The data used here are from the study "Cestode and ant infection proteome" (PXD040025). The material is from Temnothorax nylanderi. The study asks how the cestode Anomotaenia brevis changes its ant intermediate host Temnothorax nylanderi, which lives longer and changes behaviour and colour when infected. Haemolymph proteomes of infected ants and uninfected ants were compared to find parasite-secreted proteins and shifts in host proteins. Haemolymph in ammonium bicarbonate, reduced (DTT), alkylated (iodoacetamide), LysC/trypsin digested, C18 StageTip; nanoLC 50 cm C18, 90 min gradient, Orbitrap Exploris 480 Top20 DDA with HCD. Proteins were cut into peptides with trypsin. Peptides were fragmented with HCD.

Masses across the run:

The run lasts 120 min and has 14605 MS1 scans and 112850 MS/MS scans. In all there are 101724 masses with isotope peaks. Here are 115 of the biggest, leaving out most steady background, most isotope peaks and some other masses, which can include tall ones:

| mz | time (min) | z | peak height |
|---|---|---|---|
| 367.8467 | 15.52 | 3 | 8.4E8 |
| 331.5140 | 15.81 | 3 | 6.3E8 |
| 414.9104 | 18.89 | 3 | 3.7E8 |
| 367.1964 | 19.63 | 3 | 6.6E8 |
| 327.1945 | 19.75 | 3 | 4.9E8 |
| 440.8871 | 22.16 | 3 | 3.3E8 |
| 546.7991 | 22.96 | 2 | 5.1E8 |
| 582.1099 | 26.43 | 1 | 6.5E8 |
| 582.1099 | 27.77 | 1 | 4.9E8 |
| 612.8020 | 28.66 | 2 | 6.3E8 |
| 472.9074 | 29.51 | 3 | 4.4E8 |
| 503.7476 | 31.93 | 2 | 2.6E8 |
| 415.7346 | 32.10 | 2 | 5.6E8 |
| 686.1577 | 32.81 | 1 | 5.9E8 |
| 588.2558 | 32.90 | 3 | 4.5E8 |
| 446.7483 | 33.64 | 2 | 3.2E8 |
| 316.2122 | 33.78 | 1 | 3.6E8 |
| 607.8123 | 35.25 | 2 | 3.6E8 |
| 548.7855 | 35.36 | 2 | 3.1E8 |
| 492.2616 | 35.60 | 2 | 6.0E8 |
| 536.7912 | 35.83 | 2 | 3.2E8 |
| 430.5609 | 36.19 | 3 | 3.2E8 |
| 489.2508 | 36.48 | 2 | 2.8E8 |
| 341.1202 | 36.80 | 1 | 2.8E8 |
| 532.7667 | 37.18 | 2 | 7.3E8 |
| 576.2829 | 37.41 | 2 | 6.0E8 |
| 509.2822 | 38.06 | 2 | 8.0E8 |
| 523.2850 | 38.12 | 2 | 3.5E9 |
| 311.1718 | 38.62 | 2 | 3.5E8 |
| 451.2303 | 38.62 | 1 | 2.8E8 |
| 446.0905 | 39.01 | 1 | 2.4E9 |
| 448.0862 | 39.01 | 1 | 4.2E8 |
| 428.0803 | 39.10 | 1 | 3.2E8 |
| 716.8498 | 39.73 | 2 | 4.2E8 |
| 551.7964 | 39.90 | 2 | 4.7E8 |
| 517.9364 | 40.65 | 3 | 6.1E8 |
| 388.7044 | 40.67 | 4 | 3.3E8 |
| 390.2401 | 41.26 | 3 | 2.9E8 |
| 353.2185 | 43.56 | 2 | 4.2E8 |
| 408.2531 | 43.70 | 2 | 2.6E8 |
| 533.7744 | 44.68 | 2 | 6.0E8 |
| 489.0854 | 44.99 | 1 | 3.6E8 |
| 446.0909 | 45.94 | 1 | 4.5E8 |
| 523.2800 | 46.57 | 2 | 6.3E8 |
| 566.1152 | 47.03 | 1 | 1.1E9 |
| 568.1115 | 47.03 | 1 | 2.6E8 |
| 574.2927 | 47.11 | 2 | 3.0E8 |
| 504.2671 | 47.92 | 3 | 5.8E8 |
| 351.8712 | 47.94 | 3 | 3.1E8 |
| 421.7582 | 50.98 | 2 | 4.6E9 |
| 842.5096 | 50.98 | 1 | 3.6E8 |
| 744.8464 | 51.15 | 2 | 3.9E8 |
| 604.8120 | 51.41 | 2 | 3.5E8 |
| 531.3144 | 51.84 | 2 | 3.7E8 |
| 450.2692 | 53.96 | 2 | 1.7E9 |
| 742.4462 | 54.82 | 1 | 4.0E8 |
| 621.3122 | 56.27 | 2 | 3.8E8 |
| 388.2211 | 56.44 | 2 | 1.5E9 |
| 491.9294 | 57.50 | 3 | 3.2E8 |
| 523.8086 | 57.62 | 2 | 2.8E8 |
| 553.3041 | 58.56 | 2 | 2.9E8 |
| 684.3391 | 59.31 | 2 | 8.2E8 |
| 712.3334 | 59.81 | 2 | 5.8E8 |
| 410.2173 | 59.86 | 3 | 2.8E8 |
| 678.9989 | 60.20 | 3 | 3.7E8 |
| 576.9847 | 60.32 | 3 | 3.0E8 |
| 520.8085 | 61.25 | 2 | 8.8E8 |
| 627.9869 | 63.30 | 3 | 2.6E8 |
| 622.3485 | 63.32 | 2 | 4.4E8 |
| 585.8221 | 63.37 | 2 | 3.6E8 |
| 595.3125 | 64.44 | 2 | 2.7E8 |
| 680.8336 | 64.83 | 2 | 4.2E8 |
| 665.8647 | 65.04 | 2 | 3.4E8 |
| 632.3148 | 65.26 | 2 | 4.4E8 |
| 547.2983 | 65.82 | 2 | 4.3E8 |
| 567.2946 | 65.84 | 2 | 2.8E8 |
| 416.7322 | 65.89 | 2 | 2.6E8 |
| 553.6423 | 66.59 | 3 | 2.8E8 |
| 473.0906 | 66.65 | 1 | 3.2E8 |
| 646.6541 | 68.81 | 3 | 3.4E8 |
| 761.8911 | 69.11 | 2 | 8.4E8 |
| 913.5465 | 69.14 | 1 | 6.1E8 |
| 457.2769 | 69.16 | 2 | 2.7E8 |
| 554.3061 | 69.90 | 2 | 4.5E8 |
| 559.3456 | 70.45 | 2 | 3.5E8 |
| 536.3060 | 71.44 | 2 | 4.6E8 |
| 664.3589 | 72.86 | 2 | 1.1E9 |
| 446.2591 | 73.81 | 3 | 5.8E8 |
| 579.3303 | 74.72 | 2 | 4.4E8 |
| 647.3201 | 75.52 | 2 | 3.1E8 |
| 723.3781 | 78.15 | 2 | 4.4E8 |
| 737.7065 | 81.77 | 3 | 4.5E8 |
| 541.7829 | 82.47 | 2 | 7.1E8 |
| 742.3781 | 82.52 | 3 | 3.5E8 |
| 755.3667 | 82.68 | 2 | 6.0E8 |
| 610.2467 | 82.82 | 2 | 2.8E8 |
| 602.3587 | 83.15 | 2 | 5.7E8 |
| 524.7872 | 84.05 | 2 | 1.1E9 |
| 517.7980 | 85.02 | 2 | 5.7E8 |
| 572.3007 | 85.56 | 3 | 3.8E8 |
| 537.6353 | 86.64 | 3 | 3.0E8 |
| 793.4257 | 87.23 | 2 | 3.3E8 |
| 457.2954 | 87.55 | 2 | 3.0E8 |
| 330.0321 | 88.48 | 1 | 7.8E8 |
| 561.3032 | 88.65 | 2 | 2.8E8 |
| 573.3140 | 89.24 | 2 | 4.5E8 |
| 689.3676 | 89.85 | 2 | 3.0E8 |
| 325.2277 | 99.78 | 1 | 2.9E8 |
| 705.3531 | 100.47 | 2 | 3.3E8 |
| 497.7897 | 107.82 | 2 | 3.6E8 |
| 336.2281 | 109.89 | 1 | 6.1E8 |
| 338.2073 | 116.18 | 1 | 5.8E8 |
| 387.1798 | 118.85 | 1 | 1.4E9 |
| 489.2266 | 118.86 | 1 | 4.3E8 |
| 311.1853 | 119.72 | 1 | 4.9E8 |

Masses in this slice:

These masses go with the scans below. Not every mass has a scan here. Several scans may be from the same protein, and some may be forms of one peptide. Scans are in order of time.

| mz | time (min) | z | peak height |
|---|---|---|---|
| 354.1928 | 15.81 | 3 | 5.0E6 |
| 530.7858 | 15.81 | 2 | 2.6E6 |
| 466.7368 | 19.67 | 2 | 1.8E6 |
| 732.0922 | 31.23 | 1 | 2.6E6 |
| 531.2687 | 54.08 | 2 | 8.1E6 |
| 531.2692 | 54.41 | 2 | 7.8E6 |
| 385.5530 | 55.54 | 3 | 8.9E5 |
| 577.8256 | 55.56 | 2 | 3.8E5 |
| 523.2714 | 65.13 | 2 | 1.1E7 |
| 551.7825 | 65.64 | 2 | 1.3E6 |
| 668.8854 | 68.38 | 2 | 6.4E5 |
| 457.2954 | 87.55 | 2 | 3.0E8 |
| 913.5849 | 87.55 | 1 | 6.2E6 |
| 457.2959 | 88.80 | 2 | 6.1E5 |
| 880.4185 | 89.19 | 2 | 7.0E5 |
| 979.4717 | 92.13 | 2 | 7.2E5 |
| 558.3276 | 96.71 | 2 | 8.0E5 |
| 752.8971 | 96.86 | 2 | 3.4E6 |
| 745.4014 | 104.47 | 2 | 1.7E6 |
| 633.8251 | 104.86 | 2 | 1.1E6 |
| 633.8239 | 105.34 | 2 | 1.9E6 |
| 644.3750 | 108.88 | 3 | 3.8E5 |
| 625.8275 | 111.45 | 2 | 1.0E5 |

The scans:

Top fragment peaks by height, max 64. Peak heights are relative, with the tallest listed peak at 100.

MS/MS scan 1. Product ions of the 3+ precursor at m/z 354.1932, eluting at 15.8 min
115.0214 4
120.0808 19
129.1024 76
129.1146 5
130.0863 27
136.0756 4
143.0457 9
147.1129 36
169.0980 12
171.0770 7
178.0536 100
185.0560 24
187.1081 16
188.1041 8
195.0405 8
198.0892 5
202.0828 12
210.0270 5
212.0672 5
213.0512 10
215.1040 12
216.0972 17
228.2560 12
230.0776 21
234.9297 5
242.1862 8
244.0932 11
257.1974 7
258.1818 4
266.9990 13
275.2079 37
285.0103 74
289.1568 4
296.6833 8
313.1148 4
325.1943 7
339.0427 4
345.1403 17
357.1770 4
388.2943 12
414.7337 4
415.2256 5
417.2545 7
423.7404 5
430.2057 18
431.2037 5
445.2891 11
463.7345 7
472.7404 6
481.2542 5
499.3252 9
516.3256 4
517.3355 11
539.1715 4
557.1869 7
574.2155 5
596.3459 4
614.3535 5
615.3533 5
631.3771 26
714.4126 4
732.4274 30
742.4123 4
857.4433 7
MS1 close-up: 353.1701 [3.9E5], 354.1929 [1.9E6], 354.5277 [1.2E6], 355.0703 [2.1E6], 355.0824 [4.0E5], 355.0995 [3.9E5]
Best hit: VDNTNEIKK (very strong, 99%)
Annotated peaks: y1 (147.1129), y2 (275.2079), y3 (388.2943), y4 (517.3355), y5 (631.3771), y6 (732.4274), y7^2 (423.7404), y8^2 (481.2542), b2 (215.1040), y1-18 (129.1024), y1-17 (130.0863), y2-18 (257.1974), y2-17 (258.1818), y4-18 (499.3252), y5-17 (614.3535), y6-18 (714.4126), y7-18^2 (414.7337), y7-17^2 (415.2256), y8-17^2 (472.7404), a2 (187.1081), internal-TNE (345.1403), internal-NEI (357.1770)

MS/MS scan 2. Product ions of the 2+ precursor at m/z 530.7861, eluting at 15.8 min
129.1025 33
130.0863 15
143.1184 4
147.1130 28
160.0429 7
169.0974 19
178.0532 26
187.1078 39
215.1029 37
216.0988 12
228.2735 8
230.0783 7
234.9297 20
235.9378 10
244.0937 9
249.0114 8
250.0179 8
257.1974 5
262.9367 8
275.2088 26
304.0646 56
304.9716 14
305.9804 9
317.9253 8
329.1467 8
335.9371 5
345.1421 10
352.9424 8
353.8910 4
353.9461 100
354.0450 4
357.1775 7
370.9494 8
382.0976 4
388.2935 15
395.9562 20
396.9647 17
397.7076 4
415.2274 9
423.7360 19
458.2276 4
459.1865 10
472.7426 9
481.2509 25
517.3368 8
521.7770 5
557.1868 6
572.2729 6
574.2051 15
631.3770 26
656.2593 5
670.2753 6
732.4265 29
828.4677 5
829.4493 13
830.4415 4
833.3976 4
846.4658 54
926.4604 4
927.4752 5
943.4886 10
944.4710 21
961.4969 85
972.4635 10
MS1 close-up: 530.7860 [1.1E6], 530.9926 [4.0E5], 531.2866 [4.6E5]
The same neutral mass as scan 1, in a different charge state and at about the same time. The peaks in common include that scan's y1, y2, y3, y4, y5, y6, y7^2 and y8^2.
Best hit: VDNTNEIKK (very strong, 99%)
Annotated peaks: y1 (147.1130), y2 (275.2088), y3 (388.2935), y4 (517.3368), y5 (631.3770), y6 (732.4265), y7 (846.4658), y7^2 (423.7360), y8 (961.4969), y8^2 (481.2509), b2 (215.1029), b3 (329.1467), y1-18 (129.1025), y1-17 (130.0863), y2-18 (257.1974), y7-18 (828.4677), y7-17 (829.4493), y7-17^2 (415.2274), y8-18 (943.4886), y8-17 (944.4710), y8-17^2 (472.7426), b6-17 (656.2593), a2 (187.1078), precursor-18^2 (521.7770), internal-NT (216.0988), internal-DN (230.0783), internal-NE (244.0937), internal-TNE (345.1421), internal-NEI (357.1775), internal-TNEI (458.2276), internal-NTNE (459.1865)

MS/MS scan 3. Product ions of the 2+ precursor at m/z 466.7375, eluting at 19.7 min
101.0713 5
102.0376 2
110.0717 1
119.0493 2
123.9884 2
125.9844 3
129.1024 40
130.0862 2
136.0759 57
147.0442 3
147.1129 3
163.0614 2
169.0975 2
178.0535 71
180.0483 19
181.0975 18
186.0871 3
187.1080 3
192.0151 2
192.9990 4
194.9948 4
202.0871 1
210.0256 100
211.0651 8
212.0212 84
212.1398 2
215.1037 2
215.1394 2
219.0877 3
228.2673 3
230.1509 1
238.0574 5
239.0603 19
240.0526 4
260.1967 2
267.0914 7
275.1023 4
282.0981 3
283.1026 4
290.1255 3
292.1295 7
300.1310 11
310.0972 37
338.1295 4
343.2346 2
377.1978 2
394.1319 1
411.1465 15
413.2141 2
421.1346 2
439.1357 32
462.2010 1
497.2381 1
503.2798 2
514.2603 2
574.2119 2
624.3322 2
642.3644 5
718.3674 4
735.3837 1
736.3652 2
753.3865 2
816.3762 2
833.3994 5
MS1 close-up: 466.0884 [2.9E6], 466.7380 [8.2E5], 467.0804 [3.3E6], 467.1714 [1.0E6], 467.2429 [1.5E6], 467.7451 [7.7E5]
Relative to scan 2, the neutral mass is about 128.10 Da lighter. Shared peaks include that scan's b2 and y1. Shifted by that mass: scan 2's y3 to 260.1967 (y2 here), y5 to 503.2798 (y4 here), y7 to 718.3674 (y6 here), y8 to 833.3994 (y7 here).
Best hit: VDNTNEIK (strong, 90%)
Annotated peaks: y1 (147.1129), y2 (260.1967), y4 (503.2798), y6 (718.3674), y7 (833.3994), b2 (215.1037), y1-18 (129.1024), y1-17 (130.0862), y7-17 (816.3762), a2 (187.1080)

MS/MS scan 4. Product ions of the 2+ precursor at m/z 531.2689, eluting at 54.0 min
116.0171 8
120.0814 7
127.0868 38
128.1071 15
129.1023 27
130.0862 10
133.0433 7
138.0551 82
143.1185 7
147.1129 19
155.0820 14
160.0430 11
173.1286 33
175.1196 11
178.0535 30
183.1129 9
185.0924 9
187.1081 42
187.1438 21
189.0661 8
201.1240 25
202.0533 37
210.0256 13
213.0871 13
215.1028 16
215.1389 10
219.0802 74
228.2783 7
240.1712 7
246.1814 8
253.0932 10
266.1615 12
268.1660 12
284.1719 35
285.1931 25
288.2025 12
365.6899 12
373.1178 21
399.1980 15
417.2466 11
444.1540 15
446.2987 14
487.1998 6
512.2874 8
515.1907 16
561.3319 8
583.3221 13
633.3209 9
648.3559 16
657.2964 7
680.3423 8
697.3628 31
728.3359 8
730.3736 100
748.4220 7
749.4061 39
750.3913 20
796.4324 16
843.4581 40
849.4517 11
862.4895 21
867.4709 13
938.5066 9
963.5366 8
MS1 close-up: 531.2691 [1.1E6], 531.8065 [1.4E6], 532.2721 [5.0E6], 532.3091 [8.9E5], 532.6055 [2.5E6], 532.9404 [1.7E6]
Best hit: AM[Oxidation]LPTDELR (very strong, 99%)
Annotated peaks: y1 (175.1196), y2 (288.2025), y3 (417.2466), y5 (633.3209), y6 (730.3736), y6^2 (365.6899), y7 (843.4581), b2 (219.0802), b2-64 (155.0820), b3-64 (268.1660)

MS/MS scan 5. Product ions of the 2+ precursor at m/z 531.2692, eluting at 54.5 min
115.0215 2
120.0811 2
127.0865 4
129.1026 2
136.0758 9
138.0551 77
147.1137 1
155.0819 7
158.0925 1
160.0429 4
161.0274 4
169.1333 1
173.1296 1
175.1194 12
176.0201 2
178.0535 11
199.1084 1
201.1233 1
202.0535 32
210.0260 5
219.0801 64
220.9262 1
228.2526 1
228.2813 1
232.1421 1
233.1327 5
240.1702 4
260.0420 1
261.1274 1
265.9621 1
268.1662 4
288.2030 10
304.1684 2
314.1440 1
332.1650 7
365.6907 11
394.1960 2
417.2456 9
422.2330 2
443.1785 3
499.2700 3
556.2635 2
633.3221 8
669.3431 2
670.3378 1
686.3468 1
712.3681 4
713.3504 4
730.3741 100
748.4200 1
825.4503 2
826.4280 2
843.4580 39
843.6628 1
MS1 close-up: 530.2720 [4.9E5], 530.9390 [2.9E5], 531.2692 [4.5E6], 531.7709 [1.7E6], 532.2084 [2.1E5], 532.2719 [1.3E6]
Same precursor as scan 4. Recurring here: scan 4's b2, y1, y2, y3, y5, y6, y6^2 and y7.
Best hit: AM[Oxidation]LPTDELR (very strong, 99%)
Annotated peaks: y1 (175.1194), y2 (288.2030), y3 (417.2456), y5 (633.3221), y6 (730.3741), y6^2 (365.6907), y7 (843.4580), y7^2 (422.2330), b2 (219.0801), b3 (332.1650), y1-17 (158.0925), y6-18 (712.3681), y6-17 (713.3504), y7-18 (825.4503), y7-17 (826.4280), b2-64 (155.0819), b3-64 (268.1662), a3 (304.1684), precursor-64^2 (499.2700), internal-PT (199.1084), internal-M[Oxidation]L-28 (233.1327), internal-M[Oxidation]L (261.1274), internal-PTDE (443.1785), internal-PTDEL (556.2635)

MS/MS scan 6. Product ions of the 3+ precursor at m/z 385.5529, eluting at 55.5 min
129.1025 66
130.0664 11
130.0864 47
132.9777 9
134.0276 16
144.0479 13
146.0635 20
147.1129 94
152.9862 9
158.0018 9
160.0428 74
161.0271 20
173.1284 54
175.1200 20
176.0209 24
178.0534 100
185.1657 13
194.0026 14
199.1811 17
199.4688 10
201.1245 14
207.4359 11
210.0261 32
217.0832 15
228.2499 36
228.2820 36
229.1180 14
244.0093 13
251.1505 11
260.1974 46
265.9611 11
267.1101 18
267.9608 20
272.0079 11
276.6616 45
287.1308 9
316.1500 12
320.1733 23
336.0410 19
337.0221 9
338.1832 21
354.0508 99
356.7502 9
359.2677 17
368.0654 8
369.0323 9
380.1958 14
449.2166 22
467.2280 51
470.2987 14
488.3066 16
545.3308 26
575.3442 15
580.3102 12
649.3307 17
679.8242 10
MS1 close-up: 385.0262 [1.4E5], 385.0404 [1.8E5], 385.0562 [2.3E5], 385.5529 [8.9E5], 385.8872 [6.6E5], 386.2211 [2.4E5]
Best hit: SIHELSEVIK (very strong, 99%)
Annotated peaks: y1 (147.1129), y2 (260.1974), y3 (359.2677), y4 (488.3066), y5 (575.3442), b2 (201.1245), b3 (338.1832), b4 (467.2280), b5 (580.3102), y1-18 (129.1025), y1-17 (130.0864), y4-18 (470.2987), b3-18 (320.1733), b4-18 (449.2166), b6-18 (649.3307), a2 (173.1284), internal-SEV (316.1500), internal-IHE (380.1958)

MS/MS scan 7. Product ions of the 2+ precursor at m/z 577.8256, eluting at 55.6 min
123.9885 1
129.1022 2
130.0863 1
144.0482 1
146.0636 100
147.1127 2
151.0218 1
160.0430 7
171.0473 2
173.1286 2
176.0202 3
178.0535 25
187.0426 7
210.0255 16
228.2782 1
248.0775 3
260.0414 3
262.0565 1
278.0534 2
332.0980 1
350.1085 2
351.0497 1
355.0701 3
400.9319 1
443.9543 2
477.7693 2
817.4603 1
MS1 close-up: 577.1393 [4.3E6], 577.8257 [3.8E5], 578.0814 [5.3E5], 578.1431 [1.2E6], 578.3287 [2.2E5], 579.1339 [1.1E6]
Best hit: SIHELSEVIK (moderate, 80%); or another sequence or form (very weak, 20%)
Annotated peaks: y1 (147.1127), y7 (817.4603), y8^2 (477.7693), y1-18 (129.1022), y1-17 (130.0863), a2 (173.1286)

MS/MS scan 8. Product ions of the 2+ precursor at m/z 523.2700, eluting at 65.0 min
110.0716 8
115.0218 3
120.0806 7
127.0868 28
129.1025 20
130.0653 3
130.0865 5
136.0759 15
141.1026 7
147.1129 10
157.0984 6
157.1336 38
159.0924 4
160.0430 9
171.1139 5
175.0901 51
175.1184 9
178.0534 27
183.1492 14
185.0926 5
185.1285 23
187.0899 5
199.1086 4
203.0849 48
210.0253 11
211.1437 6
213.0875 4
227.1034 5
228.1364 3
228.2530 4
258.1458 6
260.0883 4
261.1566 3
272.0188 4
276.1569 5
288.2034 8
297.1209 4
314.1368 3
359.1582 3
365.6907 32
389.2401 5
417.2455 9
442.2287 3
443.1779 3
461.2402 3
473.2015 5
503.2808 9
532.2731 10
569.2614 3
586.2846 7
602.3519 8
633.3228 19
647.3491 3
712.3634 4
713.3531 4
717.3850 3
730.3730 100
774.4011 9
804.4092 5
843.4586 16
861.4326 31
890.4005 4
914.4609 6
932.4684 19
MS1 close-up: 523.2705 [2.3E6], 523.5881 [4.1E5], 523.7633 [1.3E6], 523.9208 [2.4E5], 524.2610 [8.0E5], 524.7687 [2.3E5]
Against scan 4, this peptide measures about 16.00 Da lighter. Recurring here: scan 4's y1, y2, y3, y5, y6, y6^2 and y7. Shifted by that mass: scan 4's b2 to 203.0849.
Best hit: AMLPTDELR (very strong, 99%)
Annotated peaks: y1 (175.1184), y2 (288.2034), y3 (417.2455), y4 (532.2731), y5 (633.3228), y6 (730.3730), y6^2 (365.6907), y7 (843.4586), b2 (203.0849), y6-18 (712.3634), y6-17 (713.3531), a2 (175.0901), internal-PT-28 (171.1139), internal-LP-28 (183.1492), internal-PT (199.1086), internal-LP (211.1437), internal-PTD (314.1368), internal-PTDE (443.1779)

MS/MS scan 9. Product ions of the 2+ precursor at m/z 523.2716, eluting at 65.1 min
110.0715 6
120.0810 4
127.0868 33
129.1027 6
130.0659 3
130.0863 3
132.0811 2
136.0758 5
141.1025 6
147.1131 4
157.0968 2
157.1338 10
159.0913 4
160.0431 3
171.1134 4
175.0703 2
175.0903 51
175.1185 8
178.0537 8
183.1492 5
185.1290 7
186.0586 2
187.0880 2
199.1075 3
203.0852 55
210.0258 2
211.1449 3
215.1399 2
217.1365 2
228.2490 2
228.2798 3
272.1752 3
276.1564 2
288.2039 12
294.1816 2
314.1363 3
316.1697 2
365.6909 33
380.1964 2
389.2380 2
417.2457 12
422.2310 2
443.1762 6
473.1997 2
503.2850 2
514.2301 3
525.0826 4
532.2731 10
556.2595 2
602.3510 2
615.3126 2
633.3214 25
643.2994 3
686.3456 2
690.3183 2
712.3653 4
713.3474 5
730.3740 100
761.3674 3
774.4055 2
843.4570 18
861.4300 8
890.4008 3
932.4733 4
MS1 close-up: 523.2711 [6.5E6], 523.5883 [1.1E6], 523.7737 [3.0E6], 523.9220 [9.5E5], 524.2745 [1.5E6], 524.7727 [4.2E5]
The same precursor as scan 8 and at about the same time. The peaks in common include that scan's y1, y2, y3, y4, y5, y6, y6^2 and y7.
Best hit: AMLPTDELR (very strong, 99%)
Annotated peaks: y1 (175.1185), y2 (288.2039), y3 (417.2457), y4 (532.2731), y5 (633.3214), y6 (730.3740), y6^2 (365.6909), y7 (843.4570), y7^2 (422.2310), b2 (203.0852), b3 (316.1697), y5-18 (615.3126), y6-18 (712.3653), y6-17 (713.3474), a2 (175.0903), internal-PT-28 (171.1134), internal-LP-28 (183.1492), internal-PT (199.1075), internal-LP (211.1449), internal-PTD (314.1363), internal-PTDE (443.1762), internal-PTDEL (556.2595)

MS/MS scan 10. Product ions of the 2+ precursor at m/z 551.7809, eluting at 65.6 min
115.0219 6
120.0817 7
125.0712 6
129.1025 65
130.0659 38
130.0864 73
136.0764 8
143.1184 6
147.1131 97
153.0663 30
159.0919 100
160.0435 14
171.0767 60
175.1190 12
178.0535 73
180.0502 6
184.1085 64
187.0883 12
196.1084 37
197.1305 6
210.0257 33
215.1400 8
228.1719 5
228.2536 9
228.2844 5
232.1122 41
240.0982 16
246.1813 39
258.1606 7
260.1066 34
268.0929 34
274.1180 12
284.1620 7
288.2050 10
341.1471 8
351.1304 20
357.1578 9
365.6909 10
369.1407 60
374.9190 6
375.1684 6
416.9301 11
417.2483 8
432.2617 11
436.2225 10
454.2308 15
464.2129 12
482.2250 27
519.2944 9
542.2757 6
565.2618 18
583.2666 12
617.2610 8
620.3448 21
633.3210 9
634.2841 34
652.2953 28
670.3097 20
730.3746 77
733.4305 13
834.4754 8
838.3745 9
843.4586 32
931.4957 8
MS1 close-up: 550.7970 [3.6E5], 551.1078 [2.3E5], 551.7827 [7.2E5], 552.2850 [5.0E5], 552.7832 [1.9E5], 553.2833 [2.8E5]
Relative to scan 9, this peptide measures about 57.02 Da heavier. The peaks in common include that scan's y1, y2, y3, y5, y6, y6^2 and y7. Moved by the same mass: scan 9's b2 to 260.1066.
Best hit: [Carbamidomethyl]-AMLPTDELR (moderate, 65%); or AM[Carbamidomethyl]LPTDELR (very weak, 5%); or another sequence or form (very weak, 30%)
The site of the modification is ambiguous.
Annotated peaks for the leading candidate: y1 (175.1190), y2 (288.2050), y3 (417.2483), y5 (633.3210), y6 (730.3746), y6^2 (365.6909), y7 (843.4586), b2 (260.1066), a2 (232.1122)

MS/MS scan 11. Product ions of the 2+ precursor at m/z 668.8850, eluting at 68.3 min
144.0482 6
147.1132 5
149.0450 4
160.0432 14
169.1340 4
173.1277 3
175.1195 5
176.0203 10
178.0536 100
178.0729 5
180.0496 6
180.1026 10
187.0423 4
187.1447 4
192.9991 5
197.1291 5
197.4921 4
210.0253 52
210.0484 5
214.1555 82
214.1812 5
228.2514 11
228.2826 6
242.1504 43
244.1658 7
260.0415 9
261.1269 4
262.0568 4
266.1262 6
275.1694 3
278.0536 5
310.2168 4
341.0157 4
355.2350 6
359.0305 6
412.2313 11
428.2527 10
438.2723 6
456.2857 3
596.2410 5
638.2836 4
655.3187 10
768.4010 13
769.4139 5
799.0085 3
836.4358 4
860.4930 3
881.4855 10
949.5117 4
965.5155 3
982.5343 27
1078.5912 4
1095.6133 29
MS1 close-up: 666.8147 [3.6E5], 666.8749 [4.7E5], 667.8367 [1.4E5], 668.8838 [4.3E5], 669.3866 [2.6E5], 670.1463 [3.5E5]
Best hit: [Carbamidomethyl]-ALLTLINEHQK (weak, 60%); or another sequence or form (weak, 40%)
Annotated peaks: y1 (147.1132), y2 (275.1694), y3 (412.2313), y5 (655.3187), y6 (768.4010), y7 (881.4855), y8 (982.5343), y9 (1095.6133), b2 (242.1504), b3 (355.2350), b4 (456.2857), y8-17 (965.5155), y9-17 (1078.5912), b4-18 (438.2723), a2 (214.1555), internal-HQ (266.1262)

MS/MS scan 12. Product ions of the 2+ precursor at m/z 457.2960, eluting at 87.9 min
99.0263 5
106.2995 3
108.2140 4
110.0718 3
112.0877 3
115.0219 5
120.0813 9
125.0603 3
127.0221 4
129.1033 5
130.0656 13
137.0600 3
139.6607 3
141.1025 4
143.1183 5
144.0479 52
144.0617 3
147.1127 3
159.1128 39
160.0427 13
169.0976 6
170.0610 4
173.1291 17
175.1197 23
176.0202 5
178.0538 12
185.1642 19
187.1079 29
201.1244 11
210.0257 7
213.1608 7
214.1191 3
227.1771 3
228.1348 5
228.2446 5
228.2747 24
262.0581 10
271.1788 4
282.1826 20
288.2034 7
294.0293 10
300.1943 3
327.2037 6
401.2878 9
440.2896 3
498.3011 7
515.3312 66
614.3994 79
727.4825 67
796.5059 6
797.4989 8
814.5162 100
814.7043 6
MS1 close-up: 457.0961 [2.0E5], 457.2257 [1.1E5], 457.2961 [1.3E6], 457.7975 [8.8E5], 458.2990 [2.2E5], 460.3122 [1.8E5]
Best hit: VSLVNLIR (very strong, 99%)
Annotated peaks: y1 (175.1197), y2 (288.2034), y3 (401.2878), y4 (515.3312), y5 (614.3994), y6 (727.4825), y7 (814.5162), b2 (187.1079), b3 (300.1943), y2-17 (271.1788), y4-17 (498.3011), y7-18 (796.5059), b2-18 (169.0976), b3-18 (282.1826), a2 (159.1128), internal-SL-28 (173.1291), internal-LV-28 (185.1642), internal-SL (201.1244), internal-LV (213.1608), internal-VN (214.1191), internal-LI (227.1771), internal-NL (228.1348), internal-LVN (327.2037), internal-LVNL (440.2896), Imm-R-17 (112.0877)

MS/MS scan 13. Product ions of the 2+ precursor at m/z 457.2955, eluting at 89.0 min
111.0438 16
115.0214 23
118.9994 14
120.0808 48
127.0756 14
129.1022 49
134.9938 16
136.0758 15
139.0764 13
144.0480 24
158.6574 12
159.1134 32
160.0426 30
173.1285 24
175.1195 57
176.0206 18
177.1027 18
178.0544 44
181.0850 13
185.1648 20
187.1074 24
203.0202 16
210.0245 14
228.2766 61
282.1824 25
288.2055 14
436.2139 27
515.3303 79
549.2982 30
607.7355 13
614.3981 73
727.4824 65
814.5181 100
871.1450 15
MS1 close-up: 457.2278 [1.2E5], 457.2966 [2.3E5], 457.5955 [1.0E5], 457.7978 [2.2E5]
The same precursor as scan 12. Shared peaks include scan 12's b2, y1, y2, y4, y5, y6 and y7.
Best hit: VSLVNLIR (very strong, 99%)
Annotated peaks: y1 (175.1195), y2 (288.2055), y4 (515.3303), y5 (614.3981), y6 (727.4824), y7 (814.5181), b2 (187.1074), b3-18 (282.1824), a2 (159.1134)

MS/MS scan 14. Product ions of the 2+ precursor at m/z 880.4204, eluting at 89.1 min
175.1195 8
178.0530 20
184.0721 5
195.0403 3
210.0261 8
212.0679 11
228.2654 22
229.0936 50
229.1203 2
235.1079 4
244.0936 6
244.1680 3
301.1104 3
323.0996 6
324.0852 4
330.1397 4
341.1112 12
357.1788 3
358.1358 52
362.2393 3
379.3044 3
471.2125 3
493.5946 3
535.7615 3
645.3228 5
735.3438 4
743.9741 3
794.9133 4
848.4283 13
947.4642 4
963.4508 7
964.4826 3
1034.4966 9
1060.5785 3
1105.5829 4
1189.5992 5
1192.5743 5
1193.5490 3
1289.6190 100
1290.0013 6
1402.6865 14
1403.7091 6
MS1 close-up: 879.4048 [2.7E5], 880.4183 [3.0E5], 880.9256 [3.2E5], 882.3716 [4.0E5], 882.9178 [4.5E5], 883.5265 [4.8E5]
Best hit: NNELPSAADLYYAYR (very strong, 99%)
Annotated peaks: y1 (175.1195), y5 (735.3438), y6 (848.4283), y7 (963.4508), y8 (1034.4966), y10 (1192.5743), y11 (1289.6190), y11^2 (645.3228), y12 (1402.6865), b2 (229.0936), b3 (358.1358), b4 (471.2125), b2-17 (212.0679), b3-17 (341.1112), a3 (330.1397), internal-DL (229.1203), internal-YA (235.1079), internal-NE (244.0936), internal-NEL (357.1788)

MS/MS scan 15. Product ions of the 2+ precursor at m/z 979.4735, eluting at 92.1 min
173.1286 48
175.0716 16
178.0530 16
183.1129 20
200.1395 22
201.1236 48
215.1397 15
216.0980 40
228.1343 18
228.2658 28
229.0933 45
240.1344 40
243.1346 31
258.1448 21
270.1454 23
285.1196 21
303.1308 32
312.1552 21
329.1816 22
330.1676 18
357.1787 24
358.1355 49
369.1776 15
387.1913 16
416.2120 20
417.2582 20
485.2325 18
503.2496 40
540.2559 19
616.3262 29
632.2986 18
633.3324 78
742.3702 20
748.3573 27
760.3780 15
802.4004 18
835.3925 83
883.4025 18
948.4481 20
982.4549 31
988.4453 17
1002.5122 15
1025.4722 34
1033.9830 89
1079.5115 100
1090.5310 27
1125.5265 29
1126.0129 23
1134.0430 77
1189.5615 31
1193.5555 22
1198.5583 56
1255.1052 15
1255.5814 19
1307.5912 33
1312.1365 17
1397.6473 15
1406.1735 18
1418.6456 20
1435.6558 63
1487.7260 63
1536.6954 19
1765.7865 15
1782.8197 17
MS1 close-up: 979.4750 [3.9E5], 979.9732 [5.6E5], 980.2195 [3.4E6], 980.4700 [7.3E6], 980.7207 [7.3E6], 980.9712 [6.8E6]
Best hit: NNELPSAADLYYAYRPT (weak, 40%); or another sequence or form (weak, 60%)
Annotated peaks: y13 (1487.7260), b2 (229.0933), b3 (358.1355), b10 (1025.4722)

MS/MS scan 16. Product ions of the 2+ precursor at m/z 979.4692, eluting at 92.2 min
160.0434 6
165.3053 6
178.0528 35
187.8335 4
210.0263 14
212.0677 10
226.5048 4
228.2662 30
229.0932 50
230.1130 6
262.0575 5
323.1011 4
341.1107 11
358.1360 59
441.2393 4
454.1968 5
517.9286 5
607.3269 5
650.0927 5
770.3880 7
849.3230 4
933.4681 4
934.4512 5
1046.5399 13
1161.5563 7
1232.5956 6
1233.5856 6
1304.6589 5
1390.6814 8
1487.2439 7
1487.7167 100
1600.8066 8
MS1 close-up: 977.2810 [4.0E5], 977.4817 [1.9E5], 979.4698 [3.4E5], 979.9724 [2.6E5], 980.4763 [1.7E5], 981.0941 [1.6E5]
Against scan 14, this peptide measures about 198.10 Da heavier. The peaks in common include that scan's b2 and b3. Shifted by that mass: that scan's y6 to 1046.5399 (y8 here), y7 to 1161.5563 (y9 here), y8 to 1232.5956 (y10 here), y10 to 1390.6814 (y12 here), y11 to 1487.7167 (y13 here).
Best hit: NNELPSAADLYYAYRPT (very strong, 99%)
Annotated peaks: y5 (607.3269), y6 (770.3880), y8 (1046.5399), y9 (1161.5563), y10 (1232.5956), y12 (1390.6814), y13 (1487.7167), y14 (1600.8066), b2 (229.0932), b3 (358.1360), b2-17 (212.0677), b3-17 (341.1107), b4-17 (454.1968), internal-SAA (230.1130)

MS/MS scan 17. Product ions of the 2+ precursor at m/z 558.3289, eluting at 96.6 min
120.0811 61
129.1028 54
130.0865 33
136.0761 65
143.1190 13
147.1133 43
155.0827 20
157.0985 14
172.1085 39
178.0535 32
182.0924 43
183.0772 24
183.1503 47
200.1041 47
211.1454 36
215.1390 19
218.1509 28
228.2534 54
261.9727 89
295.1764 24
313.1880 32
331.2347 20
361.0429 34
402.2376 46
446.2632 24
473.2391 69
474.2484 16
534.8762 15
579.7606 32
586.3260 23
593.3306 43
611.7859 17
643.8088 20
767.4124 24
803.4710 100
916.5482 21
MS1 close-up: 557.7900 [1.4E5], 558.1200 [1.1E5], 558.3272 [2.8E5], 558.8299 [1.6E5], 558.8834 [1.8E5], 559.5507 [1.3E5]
Best hit: QALPIFDIAK (very strong, 99%)
Annotated peaks: y1 (147.1133), y2 (218.1509), y3 (331.2347), y4 (446.2632), y5 (593.3306), y7 (803.4710), y7^2 (402.2376), y8 (916.5482), b2 (200.1041), b3 (313.1880), y1-18 (129.1028), y1-17 (130.0865), b2-18 (182.0924), b2-17 (183.0772), b3-18 (295.1764), b7-18 (767.4124), a2 (172.1085), internal-LP-28 (183.1503), internal-LP (211.1454), internal-PIFD (473.2391), internal-PIFDI (586.3260), Imm-F (120.0811)

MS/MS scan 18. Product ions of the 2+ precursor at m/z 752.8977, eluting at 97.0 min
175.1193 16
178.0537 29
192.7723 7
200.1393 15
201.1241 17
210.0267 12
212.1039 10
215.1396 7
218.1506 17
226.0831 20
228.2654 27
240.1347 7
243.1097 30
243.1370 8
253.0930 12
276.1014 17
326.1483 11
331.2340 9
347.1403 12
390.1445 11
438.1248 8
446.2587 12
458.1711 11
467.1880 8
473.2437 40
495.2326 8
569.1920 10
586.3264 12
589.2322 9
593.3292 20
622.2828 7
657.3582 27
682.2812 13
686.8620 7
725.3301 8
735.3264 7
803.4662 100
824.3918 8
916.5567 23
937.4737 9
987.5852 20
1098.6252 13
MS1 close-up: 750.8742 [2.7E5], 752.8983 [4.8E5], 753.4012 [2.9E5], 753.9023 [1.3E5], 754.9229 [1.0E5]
Compared with scan 17, this peptide measures about 389.14 Da heavier. Recurring here: scan 17's y2, y3, y4, y5, y7 and y8. Shifted by that mass: that scan's b2 to 589.2322 (b5 here).
Best hit: NQM[Oxidation]QALPIFDIAK (very strong, 99%)
Annotated peaks: y2 (218.1506), y3 (331.2340), y4 (446.2587), y5 (593.3292), y7 (803.4662), y8 (916.5567), y9 (987.5852), b2 (243.1097), b3 (390.1445), b5 (589.2322), y2-18 (200.1393), y2-17 (201.1241), y10-17 (1098.6252), y12-18^2 (686.8620), b2-17 (226.0831), b3-64 (326.1483), internal-QM[Oxidation] (276.1014), internal-M[Oxidation]QA (347.1403), internal-PIFDI (586.3264), internal-PIFDIA (657.3582)

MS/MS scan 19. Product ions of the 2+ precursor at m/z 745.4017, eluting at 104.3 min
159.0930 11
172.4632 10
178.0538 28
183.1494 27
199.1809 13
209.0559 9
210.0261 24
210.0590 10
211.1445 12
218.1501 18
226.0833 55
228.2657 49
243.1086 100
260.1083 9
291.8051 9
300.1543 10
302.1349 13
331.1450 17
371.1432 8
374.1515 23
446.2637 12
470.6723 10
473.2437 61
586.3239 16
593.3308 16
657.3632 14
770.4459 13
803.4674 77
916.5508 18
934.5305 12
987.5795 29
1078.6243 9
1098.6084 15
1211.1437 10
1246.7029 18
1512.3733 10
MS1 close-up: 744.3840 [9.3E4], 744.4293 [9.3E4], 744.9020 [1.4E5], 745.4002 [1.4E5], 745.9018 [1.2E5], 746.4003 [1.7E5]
Best hit: NQMQALPIFDIAK picked at isotope +1 (very strong, 99%)
Annotated peaks: y2 (218.1501), y4 (446.2637), y5 (593.3308), y7 (803.4674), y8 (916.5508), y9 (987.5795), y11 (1246.7029), b2 (243.1086), b3 (374.1515), y10-17 (1098.6084), b2-17 (226.0833), internal-LP-28 (183.1494), internal-LP (211.1445), internal-QM (260.1083), internal-DIA (300.1543), internal-MQA (331.1450), internal-PIFD (473.2437), internal-PIFDI (586.3239), internal-PIFDIA (657.3632)

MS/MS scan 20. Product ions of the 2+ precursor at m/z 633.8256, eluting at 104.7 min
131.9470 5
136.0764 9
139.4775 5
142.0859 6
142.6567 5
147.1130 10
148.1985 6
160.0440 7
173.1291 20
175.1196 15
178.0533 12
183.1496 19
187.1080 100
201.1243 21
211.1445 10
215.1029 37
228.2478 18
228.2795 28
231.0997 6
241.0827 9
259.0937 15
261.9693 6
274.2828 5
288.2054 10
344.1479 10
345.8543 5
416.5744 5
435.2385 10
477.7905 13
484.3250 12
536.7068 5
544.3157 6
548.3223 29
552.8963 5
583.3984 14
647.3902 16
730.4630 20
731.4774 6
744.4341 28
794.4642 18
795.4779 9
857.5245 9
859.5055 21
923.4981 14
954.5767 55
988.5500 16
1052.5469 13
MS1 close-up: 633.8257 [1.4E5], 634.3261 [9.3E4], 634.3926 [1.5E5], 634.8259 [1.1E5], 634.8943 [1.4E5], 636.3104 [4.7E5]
Best hit: DVEEFVLM[Oxidation]LR (very strong, 99%)
Annotated peaks: y1 (175.1196), y2 (288.2054), y3 (435.2385), y4 (548.3223), y5 (647.3902), y6 (794.4642), y7 (923.4981), y8 (1052.5469), b2 (215.1029), b3 (344.1479), y4-64 (484.3250), y6-64 (730.4630), y7-64 (859.5055), y8-64 (988.5500), a2 (187.1080)

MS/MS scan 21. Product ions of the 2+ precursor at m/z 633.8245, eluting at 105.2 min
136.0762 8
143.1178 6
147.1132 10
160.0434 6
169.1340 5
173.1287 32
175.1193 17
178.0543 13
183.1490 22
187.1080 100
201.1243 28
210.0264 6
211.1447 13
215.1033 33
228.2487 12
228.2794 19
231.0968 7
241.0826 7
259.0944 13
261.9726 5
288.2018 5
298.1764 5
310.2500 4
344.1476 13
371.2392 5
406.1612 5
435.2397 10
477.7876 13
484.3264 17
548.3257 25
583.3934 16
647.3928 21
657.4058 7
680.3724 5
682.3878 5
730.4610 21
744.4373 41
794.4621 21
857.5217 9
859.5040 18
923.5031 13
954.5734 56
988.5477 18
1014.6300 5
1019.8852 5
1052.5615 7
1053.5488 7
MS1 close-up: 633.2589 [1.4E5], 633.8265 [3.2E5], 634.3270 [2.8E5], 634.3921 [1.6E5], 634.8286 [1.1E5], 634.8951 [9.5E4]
Same precursor as scan 20. The peaks in common include that scan's b3, y1, y2, y3, y4, y5, y6 and y7.
Best hit: DVEEFVLM[Oxidation]LR (very strong, 99%)
Annotated peaks: y1 (175.1193), y2 (288.2018), y3 (435.2397), y4 (548.3257), y5 (647.3928), y6 (794.4621), y7 (923.5031), b2 (215.1033), b3 (344.1476), y3-64 (371.2392), y4-64 (484.3264), y5-64 (583.3934), y6-64 (730.4610), y7-64 (859.5040), y8-64 (988.5477), a2 (187.1080), internal-EEF (406.1612)

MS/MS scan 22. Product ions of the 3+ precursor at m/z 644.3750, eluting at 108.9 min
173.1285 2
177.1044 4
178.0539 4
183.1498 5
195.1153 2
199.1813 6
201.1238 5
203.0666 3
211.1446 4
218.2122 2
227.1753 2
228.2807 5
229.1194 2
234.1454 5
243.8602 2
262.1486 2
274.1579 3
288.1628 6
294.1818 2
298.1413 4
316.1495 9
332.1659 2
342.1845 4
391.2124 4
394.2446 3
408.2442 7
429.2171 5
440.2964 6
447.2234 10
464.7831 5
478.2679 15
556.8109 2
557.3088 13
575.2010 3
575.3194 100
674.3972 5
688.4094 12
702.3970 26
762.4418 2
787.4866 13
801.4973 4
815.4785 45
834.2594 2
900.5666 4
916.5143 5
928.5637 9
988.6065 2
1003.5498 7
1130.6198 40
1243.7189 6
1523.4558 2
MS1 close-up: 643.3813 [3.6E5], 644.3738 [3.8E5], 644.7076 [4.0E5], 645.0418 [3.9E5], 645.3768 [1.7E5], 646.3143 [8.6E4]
Best hit: AYRPTLLLSDIIPPFSK (very strong, 99%)
Annotated peaks: y2 (234.1454), y4 (478.2679), y5 (575.3194), y5^2 (288.1628), y6 (688.4094), y7 (801.4973), y8 (916.5143), y9 (1003.5498), b3 (391.2124), b6 (702.3970), b7 (815.4785), b7^2 (408.2442), b8 (928.5637), b8^2 (464.7831), b10 (1130.6198), b11 (1243.7189), y5-18 (557.3088), y14-17^2 (762.4418), b10-18^2 (556.8109), a6 (674.3972), a7 (787.4866), a8 (900.5666), internal-LS-28 (173.1285), internal-IP-28 (183.1498), internal-PP (195.1153), internal-LL-28 (199.1813), internal-LS (201.1238), internal-SD (203.0666), internal-IP (211.1446), internal-LL (227.1753), internal-DI (229.1194), internal-LSD-18 (298.1413), internal-LSD (316.1495), internal-PPF (342.1845), internal-PPFS (429.2171)

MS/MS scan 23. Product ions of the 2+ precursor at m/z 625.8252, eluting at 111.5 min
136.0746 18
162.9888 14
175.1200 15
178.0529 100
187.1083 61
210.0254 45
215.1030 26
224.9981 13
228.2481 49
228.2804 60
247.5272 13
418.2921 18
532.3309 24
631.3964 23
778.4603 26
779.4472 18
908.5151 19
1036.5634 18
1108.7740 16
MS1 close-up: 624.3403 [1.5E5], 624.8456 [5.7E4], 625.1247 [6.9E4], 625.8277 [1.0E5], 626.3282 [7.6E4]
Relative to scan 21, the neutral mass is about 16.00 Da lighter. Recurring here: that scan's b2 and y1. Moved by the same mass: that scan's y4 to 532.3309, y5 to 631.3964, y6 to 778.4603.
Best hit: DVEEFVLMLR (very strong, 99%)
Annotated peaks: y1 (175.1200), y4 (532.3309), y5 (631.3964), y6 (778.4603), y8 (1036.5634), b2 (215.1030), a2 (187.1083)

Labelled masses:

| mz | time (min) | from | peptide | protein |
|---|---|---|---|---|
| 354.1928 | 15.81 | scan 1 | VDNTNEIKK | Apolipophorins (A0A4S2KSG0) |
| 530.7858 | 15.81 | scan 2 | VDNTNEIKK | Apolipophorins (A0A4S2KSG0) |
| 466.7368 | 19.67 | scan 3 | VDNTNEIK | Apolipophorins (A0A4S2KSG0) |
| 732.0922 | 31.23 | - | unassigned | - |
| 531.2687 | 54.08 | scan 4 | AM[Oxidation]LPTDELR | Apolipophorins (A0A4S2KSG0) |
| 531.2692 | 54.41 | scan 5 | AM[Oxidation]LPTDELR | Apolipophorins (A0A4S2KSG0) |
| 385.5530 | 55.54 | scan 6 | SIHELSEVIK | Apolipophorins (A0A4S2KSG0) |
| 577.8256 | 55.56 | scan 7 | SIHELSEVIK (uncertain) | Apolipophorins (A0A4S2KSG0), if the peptide is right |
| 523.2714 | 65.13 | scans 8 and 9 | AMLPTDELR | Apolipophorins (A0A4S2KSG0) |
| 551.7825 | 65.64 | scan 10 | [Carbamidomethyl]-AMLPTDELR (uncertain) | Apolipophorins (A0A4S2KSG0), if the peptide is right |
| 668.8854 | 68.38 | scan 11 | [Carbamidomethyl]-ALLTLINEHQK (uncertain) | Apolipophorins (A0A4S2KSG0), if the peptide is right |
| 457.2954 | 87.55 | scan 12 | VSLVNLIR | Apolipophorins (A0A4S2KSG0) |
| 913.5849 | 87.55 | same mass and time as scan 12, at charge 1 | VSLVNLIR | Apolipophorins (A0A4S2KSG0) |
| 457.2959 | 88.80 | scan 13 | VSLVNLIR | Apolipophorins (A0A4S2KSG0) |
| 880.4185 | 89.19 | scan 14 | NNELPSAADLYYAYR | Apolipophorins (A0A4S2KSG0) |
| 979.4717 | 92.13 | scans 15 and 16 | NNELPSAADLYYAYRPT | Apolipophorins (A0A4S2KSG0) |
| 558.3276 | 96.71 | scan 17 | QALPIFDIAK | Apolipophorins (A0A4S2KSG0) |
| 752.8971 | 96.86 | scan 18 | NQM[Oxidation]QALPIFDIAK | Apolipophorins (A0A4S2KSG0) |
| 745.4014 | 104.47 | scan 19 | NQMQALPIFDIAK picked at isotope +1 | Apolipophorins (A0A4S2KSG0) |
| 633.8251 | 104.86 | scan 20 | DVEEFVLM[Oxidation]LR | Apolipophorins (A0A4S2KSG0) |
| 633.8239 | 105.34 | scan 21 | DVEEFVLM[Oxidation]LR | Apolipophorins (A0A4S2KSG0) |
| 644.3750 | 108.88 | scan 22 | AYRPTLLLSDIIPPFSK | Apolipophorins (A0A4S2KSG0) |
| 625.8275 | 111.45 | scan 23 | DVEEFVLMLR | Apolipophorins (A0A4S2KSG0) |

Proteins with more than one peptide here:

- Scans 1, 2, 3, 4, 5, 6, 8, 9, 12, 13, 14, 16, 17, 18, 19, 20, 21, 22 and 23: 11 peptides of Apolipophorins (DBV15_00558, A0A4S2KSG0, Temnothorax longispinosus). These scans cover residues 2689-2711, 2729-2747, 2766-2774 and 2826-2862 of its 3437 residues. Scans 7, 10, 11 and 15 may belong here too.